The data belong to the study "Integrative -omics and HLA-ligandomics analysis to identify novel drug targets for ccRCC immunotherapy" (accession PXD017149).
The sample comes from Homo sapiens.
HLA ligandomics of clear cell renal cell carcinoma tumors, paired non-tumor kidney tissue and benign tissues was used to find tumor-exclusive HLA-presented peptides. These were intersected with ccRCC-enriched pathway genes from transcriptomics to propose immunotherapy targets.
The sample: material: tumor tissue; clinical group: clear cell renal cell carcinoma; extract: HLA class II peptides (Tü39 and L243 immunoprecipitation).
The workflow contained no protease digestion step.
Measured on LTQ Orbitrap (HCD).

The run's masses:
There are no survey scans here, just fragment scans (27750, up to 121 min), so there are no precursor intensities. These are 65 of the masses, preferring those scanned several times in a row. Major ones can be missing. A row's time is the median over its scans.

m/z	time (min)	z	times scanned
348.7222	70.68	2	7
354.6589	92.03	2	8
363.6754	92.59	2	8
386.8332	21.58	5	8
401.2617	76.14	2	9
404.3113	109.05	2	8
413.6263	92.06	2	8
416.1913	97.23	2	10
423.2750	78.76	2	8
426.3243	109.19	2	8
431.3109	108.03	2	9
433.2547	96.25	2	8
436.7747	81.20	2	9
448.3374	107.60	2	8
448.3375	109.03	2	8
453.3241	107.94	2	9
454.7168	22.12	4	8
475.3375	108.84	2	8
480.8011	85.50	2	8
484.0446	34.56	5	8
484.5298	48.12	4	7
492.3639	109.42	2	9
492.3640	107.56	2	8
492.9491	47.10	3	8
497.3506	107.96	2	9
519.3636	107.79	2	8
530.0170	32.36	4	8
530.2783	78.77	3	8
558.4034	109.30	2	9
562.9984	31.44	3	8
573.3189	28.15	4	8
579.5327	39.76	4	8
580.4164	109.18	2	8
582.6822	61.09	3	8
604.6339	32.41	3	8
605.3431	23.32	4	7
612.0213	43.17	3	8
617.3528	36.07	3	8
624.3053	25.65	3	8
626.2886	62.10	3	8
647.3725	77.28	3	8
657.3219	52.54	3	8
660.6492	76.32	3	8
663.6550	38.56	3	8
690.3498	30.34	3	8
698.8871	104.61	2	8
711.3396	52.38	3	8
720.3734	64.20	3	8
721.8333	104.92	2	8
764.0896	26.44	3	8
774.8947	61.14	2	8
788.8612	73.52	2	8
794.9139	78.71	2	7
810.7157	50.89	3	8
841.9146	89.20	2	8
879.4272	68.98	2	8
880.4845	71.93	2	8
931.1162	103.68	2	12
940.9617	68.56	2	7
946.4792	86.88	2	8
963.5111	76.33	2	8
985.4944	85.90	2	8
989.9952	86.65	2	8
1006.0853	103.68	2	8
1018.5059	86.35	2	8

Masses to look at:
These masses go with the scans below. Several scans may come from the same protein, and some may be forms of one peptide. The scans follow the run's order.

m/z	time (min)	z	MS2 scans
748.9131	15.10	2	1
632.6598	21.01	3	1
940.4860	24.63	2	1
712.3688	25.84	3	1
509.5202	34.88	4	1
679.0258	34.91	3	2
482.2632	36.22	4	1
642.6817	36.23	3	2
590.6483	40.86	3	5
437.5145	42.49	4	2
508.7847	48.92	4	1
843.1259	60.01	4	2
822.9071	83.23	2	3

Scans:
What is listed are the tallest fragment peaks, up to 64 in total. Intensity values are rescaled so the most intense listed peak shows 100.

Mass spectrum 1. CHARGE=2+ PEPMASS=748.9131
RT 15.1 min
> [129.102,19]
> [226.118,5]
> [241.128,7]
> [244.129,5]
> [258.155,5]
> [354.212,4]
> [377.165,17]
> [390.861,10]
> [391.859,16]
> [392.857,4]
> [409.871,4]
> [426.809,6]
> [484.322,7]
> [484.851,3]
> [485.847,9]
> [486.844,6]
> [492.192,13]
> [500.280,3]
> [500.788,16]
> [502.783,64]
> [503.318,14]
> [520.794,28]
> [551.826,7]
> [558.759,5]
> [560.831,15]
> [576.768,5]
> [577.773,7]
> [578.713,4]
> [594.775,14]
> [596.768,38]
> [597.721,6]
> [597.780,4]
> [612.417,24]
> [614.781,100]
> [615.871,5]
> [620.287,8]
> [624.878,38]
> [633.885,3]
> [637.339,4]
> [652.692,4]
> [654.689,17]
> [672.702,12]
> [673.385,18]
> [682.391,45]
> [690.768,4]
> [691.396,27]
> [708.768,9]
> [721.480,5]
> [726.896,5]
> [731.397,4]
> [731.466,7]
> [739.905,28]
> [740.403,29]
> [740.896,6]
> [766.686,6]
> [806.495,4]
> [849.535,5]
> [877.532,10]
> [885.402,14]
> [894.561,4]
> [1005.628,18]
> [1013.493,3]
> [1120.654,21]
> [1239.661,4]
Peptide: TRILKHGAKDKDD 0.99
Peak assignments: y3 +KDD at 377.17, y4 +D at 492.19, y5 +K at 620.29, y8 +HGA at 885.40, y9 +K at 1013.49, y11 +IL at 1239.66, b2 +TR at 258.16, b4 +IL at 484.32, b5 +K at 612.42, b7 +HG at 806.50, b8 +A at 877.53, b9 +K at 1005.63, b9(2+) at 503.32, b10 +D at 1120.65, b10(2+) at 560.83, b11(2+) +K at 624.88, b12(2+) +D at 682.39, b2-NH3 at 241.13, b3-NH3 at 354.21, b6-H2O at 731.47, b10-H2O(2+) at 551.83, b11-H2O(2+) at 615.87, b12-H2O(2+) at 673.39, a8 at 849.54, parent-H2O(2+) at 739.91, parent-NH3(2+) at 740.40, internal-KD at 244.13

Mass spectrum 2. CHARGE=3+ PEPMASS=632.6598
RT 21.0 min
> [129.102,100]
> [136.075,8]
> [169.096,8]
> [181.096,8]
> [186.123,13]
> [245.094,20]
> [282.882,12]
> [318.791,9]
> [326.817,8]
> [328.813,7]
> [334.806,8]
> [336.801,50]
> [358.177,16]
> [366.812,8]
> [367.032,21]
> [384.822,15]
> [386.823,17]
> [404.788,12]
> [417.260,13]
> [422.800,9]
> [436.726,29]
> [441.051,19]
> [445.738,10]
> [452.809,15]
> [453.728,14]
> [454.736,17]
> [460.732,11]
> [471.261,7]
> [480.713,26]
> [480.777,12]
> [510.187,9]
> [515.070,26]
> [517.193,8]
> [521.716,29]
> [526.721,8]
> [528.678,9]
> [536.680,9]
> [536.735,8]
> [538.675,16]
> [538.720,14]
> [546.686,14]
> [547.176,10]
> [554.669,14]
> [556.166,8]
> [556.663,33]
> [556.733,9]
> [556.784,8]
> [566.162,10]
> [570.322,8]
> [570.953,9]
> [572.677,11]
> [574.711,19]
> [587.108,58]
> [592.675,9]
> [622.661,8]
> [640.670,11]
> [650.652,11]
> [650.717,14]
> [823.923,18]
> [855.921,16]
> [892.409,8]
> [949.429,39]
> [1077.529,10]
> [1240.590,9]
Peptide: GKPM[Oxidation]IIYKGGTSREGGQT 0.90
Peak assignments: y9 at 892.41, y10 +G at 949.43, y11 +K at 1077.53, y12 +Y at 1240.59, y16(2+) at 855.92, y16(3+) at 570.95, b2 +GK at 186.12, y16-CH4SO(2+) at 823.92, b2-NH3 at 169.10, Y immonium at 136.08

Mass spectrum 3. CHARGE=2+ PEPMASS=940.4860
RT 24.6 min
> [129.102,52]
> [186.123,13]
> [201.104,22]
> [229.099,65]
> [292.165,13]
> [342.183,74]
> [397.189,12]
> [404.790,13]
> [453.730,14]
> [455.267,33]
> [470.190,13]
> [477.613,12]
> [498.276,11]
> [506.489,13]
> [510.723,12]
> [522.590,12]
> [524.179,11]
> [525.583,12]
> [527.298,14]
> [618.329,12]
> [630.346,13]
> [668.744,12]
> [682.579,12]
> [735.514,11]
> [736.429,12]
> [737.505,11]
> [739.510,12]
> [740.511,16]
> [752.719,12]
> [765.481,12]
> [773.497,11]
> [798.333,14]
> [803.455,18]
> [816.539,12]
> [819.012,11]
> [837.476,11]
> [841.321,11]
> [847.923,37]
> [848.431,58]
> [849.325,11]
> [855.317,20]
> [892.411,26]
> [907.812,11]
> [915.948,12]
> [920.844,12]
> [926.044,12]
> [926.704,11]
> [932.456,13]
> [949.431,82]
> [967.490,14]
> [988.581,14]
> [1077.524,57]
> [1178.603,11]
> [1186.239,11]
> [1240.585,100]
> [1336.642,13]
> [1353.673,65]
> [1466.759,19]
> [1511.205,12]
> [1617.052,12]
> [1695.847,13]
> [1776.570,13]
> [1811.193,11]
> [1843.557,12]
Relative to scan 2, the neutral mass is about 16.00 Da lighter. Shared peaks include that scan's b2, y9, y10, y11 and y12. Shifted by that mass, divided by the ion's charge: that scan's y16(2+) to 847.92.
Peptide: GKPMIIYKGGTSREGGQT 0.90
Peak assignments: y9 at 892.41, y10 +G at 949.43, y11 +K at 1077.52, y12 +Y at 1240.59, y13 +I at 1353.67, y14 +I at 1466.76, y16(2+) +PM at 847.92, b2 +GK at 186.12, b5 +PMI at 527.30, b7 +IY at 803.46, b9 +KG at 988.58, y13-NH3 at 1336.64, b4-NH3 at 397.19, internal-PMI at 342.18, internal-PMII at 455.27, internal-PMIIY at 618.33, y16(2+) 13C at 848.43

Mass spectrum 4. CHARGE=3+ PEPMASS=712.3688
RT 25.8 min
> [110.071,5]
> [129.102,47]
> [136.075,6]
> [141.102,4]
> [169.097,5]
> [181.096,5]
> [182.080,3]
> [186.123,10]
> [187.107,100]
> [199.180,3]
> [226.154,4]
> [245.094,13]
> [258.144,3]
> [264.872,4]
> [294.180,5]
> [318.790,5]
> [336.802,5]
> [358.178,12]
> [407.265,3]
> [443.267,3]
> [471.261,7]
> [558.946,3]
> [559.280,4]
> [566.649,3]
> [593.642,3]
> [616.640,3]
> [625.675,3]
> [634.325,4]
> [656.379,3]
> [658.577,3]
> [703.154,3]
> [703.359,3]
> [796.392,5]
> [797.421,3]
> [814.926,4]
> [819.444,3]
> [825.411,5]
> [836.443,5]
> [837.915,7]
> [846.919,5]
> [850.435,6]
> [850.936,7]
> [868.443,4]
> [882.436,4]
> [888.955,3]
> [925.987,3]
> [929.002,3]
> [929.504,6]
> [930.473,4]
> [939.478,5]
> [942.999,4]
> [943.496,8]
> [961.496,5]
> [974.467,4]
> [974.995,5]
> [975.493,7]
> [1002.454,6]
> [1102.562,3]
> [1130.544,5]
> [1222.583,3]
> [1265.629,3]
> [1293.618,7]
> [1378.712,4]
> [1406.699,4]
Peptide: GKPM[Oxidation]IIYKGGTSREGGQTAPA 0.90
Peak assignments: y2 +PA at 187.11, y3 +A at 258.14, y19(2+) at 975.49, b2 +GK at 186.12, b6 at 656.38, b7 +Y at 819.44, b17(2+) at 888.96, b18(2+) +T at 939.48, b19(2+) +A at 975.00, y19-CH4SO(2+) at 943.50, b2-NH3 at 169.10, b18-H2O(2+) at 930.47, internal-PM[Oxidation]I at 358.18, internal-PM[Oxidation]II at 471.26, internal-PM[Oxidation]IIY at 634.33, Y immonium at 136.08

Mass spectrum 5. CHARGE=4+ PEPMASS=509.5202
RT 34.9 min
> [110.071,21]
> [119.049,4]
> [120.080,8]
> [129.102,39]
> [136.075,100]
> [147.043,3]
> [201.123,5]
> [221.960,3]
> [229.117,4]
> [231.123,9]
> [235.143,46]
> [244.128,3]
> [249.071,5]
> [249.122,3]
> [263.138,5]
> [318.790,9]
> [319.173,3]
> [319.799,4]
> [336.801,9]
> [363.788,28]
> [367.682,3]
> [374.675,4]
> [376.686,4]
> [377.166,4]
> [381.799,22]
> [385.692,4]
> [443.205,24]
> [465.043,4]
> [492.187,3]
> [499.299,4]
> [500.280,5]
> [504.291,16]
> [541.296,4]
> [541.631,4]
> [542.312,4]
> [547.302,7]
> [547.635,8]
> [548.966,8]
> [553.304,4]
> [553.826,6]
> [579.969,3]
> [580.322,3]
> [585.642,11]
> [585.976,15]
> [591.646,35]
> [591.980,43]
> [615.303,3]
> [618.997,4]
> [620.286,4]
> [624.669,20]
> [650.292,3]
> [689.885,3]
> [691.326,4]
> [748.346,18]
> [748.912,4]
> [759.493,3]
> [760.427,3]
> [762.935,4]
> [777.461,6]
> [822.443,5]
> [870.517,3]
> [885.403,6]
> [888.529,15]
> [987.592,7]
Compared with scan 1, this peptide measures about 538.24 Da heavier. Shared peaks include that scan's y3, y4, y5 and y8.
Peptide: YVEFTRILKHGAKDKDD 0.99
Peak assignments: y2 +DD at 249.07, y3 +K at 377.17, y4 +D at 492.19, y5 +K at 620.29, y6 +A at 691.33, y7 +G at 748.35, y7(2+) at 374.68, y8 +H at 885.40, y8(2+) at 443.21, y13(2+) at 748.91, y14(2+) +F at 822.44, y15(3+) +E at 591.65, y16(3+) +V at 624.67, b2 +YV at 263.14, a2 at 235.14, internal-VE-CO at 201.12, internal-VE at 229.12, internal-KD at 244.13, internal-FT at 249.12, H immonium at 110.07, F immonium at 120.08, Y immonium at 136.08, y15(3+) 13C at 591.98

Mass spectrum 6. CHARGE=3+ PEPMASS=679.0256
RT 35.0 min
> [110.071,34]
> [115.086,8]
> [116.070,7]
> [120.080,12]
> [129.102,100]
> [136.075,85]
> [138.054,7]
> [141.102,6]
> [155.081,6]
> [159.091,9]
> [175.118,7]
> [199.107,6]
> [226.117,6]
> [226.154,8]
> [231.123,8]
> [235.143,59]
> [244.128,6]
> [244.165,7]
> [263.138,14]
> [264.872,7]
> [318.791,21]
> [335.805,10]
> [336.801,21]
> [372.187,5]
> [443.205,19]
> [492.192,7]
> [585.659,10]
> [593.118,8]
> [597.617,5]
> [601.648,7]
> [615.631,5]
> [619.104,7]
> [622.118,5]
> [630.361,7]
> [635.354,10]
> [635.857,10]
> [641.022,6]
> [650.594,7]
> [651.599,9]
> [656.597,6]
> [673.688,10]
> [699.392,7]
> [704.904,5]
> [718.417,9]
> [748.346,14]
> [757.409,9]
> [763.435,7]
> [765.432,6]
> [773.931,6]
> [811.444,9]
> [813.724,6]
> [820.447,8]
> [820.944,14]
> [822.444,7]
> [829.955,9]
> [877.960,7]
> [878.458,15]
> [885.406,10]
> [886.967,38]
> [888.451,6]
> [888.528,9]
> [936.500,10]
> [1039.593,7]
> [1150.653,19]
Same neutral mass as scan 5, at another charge and at about the same time. Shared peaks include scan 5's b2, y4, y7, y8, y8(2+) and y14(2+).
Peptide: YVEFTRILKHGAKDKDD 0.90
Peak assignments: y4 at 492.19, y7 +GAK at 748.35, y8 +H at 885.41, y8(2+) at 443.21, y14(2+) at 822.44, y15(2+) +E at 886.97, y16(2+) +V at 936.50, b2 +YV at 263.14, b9 at 1150.65, b14(2+) at 829.96, y15-H2O(2+) at 877.96, y15-NH3(2+) at 878.46, b10-H2O(2+) at 635.35, b12-H2O(2+) at 699.39, b13-H2O(2+) at 763.44, b14-H2O(2+) at 820.94, a2 at 235.14, internal-KD at 244.13, internal-GAKD at 372.19, H immonium at 110.07, F immonium at 120.08, Y immonium at 136.08, b10-H2O(2+) 13C at 635.86

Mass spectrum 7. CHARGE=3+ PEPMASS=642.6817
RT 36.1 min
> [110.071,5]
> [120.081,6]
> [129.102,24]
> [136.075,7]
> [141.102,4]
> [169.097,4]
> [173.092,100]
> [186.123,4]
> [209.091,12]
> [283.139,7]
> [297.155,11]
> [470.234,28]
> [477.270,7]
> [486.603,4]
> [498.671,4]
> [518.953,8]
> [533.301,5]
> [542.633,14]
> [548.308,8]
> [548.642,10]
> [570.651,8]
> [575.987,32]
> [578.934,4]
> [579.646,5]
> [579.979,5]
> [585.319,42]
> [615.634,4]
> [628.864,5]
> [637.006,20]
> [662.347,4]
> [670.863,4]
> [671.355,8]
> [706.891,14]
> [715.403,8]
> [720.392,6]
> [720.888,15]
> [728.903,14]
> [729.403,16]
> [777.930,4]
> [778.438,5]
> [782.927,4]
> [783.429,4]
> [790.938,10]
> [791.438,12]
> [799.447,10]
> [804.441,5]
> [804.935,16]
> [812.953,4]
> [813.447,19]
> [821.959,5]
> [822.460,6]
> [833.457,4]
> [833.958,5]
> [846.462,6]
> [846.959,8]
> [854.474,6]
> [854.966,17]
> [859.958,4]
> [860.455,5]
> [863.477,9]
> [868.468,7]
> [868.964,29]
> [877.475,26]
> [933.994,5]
Peptide: RTPDTIRRFQSVPAQPG 0.90
Peak assignments: y2 +PG at 173.09, y13(2+) at 728.90, b4 at 470.23, b12(2+) at 729.40, b13(2+) +P at 777.93, b14(2+) +A at 813.45, b15(2+) +Q at 877.48, y3-H2O at 283.14, b7-H2O at 822.46, b11-H2O(2+) at 670.86, b11-NH3(2+) at 671.36, b12-H2O(2+) at 720.39, b12-NH3(2+) at 720.89, b14-H2O(2+) at 804.44, b14-NH3(2+) at 804.94, b15-H2O(2+) at 868.47, b15-NH3(2+) at 868.96, parent-NH3(3+) at 637.01, internal-PA-CO at 141.10, internal-PA at 169.10, internal-PAQ at 297.16, F immonium at 120.08, b13(2+) 13C at 778.44

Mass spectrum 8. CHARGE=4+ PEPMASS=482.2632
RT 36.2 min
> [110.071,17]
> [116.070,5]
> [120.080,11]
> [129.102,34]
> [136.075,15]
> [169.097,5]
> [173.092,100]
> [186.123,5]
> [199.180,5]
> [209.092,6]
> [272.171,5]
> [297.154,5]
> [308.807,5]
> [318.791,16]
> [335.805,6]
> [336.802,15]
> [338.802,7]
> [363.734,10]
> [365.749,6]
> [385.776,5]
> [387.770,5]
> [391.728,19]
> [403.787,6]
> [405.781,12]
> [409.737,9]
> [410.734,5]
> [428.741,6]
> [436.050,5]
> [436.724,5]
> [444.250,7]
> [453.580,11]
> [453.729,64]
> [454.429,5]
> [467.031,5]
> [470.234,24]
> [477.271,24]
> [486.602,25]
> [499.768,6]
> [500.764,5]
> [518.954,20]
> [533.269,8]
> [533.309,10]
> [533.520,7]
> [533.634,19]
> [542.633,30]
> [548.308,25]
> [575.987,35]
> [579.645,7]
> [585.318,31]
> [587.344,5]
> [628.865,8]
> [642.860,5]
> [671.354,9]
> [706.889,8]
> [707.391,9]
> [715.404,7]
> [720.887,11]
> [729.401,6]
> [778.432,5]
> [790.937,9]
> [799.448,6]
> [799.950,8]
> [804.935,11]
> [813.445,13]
The same neutral mass as scan 7, at another charge and at about the same time. Shared peaks include scan 7's b4, b12(2+), b14(2+) and y2.
Peptide: RTPDTIRRFQSVPAQPG 0.90
Peak assignments: y2 +PG at 173.09, b4 at 470.23, b11(3+) at 453.58, b12(2+) +V at 729.40, b12(3+) at 486.60, b13(3+) +P at 518.95, b14(2+) +A at 813.45, b14(3+) at 542.63, b15(3+) +Q at 585.32, b11-NH3(2+) at 671.35, b12-NH3(2+) at 720.89, b14-NH3(2+) at 804.94, internal-PAQ at 297.15, F immonium at 120.08

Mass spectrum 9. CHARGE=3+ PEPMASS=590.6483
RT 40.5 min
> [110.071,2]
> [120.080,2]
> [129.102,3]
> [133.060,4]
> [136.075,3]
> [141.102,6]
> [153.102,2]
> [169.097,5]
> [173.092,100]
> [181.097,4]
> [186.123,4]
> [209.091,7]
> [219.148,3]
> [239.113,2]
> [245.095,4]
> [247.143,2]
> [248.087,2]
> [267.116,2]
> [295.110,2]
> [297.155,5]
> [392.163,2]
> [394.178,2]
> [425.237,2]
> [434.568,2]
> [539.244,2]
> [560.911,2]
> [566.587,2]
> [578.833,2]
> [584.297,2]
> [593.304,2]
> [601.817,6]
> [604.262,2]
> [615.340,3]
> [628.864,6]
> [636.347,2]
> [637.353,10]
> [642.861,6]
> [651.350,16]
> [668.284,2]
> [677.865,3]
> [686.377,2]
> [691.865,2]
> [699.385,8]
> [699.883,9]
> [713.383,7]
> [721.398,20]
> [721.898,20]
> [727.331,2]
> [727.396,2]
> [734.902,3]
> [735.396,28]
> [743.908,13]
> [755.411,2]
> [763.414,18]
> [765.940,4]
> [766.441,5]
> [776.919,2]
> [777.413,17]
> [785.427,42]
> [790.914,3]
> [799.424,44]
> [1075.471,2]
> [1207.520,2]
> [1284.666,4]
Compared with scan 7, the neutral mass is about 156.10 Da lighter. Shared peaks include scan 7's y2. Moved by the same mass, divided by the ion's charge: scan 7's b12(2+) to 651.35 (b11(2+) here), b13(2+) to 699.88 (b12(2+) here), b14(2+) to 735.40 (b13(2+) here), b15(2+) to 799.42 (b14(2+) here).
Peptide: TPDTIRRFQSVPAQPG 0.90
Peak assignments: y2 +PG at 173.09, b10(2+) at 601.82, b11(2+) +V at 651.35, b12(2+) +P at 699.88, b13(2+) +A at 735.40, b14(2+) +Q at 799.42, y14-H2O(2+) at 777.41, b2-H2O at 181.10, b10-NH3(2+) at 593.30, b11-NH3 at 1284.67, b14-NH3(2+) at 790.91, internal-PA-CO at 141.10, internal-PA at 169.10, internal-PAQ at 297.16, F immonium at 120.08

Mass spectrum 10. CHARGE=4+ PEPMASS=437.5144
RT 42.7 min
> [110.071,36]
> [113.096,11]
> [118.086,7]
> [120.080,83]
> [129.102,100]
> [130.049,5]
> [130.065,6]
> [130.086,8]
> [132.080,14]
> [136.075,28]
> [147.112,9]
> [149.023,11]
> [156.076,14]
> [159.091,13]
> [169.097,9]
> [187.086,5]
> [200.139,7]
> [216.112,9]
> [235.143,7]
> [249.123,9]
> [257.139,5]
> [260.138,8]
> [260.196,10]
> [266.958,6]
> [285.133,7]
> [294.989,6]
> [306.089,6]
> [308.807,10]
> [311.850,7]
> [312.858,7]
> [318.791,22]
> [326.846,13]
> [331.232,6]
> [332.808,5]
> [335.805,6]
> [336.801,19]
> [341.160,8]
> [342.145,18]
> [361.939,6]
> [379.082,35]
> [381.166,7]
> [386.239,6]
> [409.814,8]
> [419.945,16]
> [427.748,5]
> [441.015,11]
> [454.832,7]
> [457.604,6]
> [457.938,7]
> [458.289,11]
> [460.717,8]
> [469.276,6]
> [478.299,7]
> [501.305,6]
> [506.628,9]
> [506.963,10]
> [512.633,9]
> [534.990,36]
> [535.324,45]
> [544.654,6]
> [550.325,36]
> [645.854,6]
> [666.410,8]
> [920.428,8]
Peptide: none found

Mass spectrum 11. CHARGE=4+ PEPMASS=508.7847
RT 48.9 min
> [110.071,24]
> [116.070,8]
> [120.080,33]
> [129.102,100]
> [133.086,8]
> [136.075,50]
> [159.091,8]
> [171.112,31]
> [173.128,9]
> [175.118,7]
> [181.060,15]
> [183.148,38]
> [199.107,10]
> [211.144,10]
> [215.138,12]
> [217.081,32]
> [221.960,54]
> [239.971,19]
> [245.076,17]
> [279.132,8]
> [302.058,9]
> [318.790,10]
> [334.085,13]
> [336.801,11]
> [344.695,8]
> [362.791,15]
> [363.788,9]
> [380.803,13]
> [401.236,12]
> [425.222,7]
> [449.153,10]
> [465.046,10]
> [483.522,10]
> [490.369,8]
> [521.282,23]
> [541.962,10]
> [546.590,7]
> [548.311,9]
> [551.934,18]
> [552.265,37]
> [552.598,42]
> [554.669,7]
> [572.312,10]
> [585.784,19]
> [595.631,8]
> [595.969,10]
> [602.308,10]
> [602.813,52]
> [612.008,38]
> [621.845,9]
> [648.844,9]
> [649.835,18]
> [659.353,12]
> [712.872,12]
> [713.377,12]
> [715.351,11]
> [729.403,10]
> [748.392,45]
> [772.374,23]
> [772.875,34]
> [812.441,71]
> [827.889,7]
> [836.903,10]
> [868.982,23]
Peptide: TPPIKAQYVRLYPQVCR 0.99
Peak assignments: y1 +R at 175.12, y5 at 602.31, y10(2+) at 648.84, y11(2+) +Q at 712.87, y12(2+) +A at 748.39, y13(2+) +K at 812.44, y13(3+) at 541.96, y14(2+) +I at 868.98, y15(3+) +P at 612.01, y16(4+) +P at 483.52, b2 +TP at 199.11, a2 at 171.11, Y immonium at 136.08, y11(2+) 13C at 713.38

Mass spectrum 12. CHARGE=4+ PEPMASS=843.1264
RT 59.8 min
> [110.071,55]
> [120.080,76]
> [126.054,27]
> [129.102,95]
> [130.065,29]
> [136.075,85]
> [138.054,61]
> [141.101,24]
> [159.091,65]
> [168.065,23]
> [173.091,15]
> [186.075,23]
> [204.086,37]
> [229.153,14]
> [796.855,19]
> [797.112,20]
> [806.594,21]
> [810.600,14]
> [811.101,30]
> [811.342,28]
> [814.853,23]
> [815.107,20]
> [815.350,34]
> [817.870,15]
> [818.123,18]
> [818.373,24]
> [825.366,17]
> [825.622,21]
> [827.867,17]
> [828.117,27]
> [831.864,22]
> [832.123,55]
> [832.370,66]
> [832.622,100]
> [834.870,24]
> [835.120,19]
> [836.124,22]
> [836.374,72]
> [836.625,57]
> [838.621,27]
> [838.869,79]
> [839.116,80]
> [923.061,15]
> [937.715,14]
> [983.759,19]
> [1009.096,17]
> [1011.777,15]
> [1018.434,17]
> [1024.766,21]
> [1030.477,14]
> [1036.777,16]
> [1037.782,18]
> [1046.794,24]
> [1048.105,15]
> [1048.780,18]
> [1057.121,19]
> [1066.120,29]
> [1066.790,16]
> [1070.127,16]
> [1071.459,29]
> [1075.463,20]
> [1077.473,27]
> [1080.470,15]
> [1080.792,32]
Peptide: none found

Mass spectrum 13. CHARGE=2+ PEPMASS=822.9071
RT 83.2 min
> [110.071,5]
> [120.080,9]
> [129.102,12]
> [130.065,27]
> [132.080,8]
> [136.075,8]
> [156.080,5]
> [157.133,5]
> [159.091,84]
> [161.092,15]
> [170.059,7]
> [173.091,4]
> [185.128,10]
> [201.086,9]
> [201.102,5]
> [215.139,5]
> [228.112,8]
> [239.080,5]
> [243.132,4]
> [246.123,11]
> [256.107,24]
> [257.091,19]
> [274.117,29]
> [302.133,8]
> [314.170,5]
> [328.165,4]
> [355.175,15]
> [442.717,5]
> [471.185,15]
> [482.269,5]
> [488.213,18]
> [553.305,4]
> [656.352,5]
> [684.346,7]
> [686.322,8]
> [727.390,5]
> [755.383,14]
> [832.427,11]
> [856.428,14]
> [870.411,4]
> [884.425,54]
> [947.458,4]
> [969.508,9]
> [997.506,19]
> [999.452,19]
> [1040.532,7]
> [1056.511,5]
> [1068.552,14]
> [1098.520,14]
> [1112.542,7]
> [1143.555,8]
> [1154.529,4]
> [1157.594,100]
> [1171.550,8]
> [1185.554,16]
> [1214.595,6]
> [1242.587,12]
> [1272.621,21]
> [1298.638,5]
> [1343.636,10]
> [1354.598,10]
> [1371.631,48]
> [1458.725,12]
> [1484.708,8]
Peptide: WSVDPLDRAMAELAA 0.99
Peak assignments: y2 +AA at 161.09, y8 at 832.43, y9 +D at 947.46, y11 +PL at 1157.59, y12 +D at 1272.62, y14 +SV at 1458.73, b2 +WS at 274.12, b4 +VD at 488.21, b10 at 1171.55, b11 +A at 1242.59, b12 +E at 1371.63, b12(2+) at 686.32, b13 +L at 1484.71, b2-H2O at 256.11, b3-H2O at 355.18, b10-NH3 at 1154.53, b12-NH3 at 1354.60, a2 at 246.12, a10 at 1143.56, a11 at 1214.60, a12 at 1343.64, internal-LA-CO at 157.13, internal-AE-CO at 173.09, internal-LA at 185.13, internal-AE at 201.09, internal-EL-CO at 215.14, internal-EL at 243.13, internal-SVD at 302.13, internal-AEL at 314.17, internal-PLDR at 482.27, internal-PLDRA at 553.31, internal-PLDRAM at 684.35, W immonium at 159.09

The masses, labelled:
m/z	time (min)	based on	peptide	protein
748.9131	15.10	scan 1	TRILKHGAKDKDD	MYL9 (or a close relative)
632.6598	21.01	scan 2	GKPM[Oxidation]IIYKGGTSREGGQT	GSN
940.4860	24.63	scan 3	GKPMIIYKGGTSREGGQT	GSN
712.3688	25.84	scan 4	GKPM[Oxidation]IIYKGGTSREGGQTAPA	GSN
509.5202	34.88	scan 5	YVEFTRILKHGAKDKDD	MYL9
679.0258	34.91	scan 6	YVEFTRILKHGAKDKDD	MYL9
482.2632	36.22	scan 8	RTPDTIRRFQSVPAQPG	CLTC
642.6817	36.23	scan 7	RTPDTIRRFQSVPAQPG	CLTC
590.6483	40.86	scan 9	TPDTIRRFQSVPAQPG	CLTC
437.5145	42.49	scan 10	unknown	-
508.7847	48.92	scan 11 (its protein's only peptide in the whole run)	TPPIKAQYVRLYPQVCR	EDIL3 (rests on one peptide)
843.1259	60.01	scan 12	unknown	-
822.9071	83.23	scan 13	WSVDPLDRAMAELAA	GSN

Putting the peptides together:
- Scans 1, 5 and 6: 2 peptides of Myosin regulatory light polypeptide 9 (MYL9, P24844). These scans cover residues 156-172 of its 172 residues. 1 of the peptides could also come from a close relative.
- Scans 2, 3, 4 and 13: 3 peptides of Gelsolin (GSN, P06396). These scans cover residues 541-561 and 768-782 of its 782 residues.
- Scans 7, 8 and 9: 2 peptides of Clathrin heavy chain 1 (CLTC, Q00610). These scans cover residues 393-409 of its 1675 residues.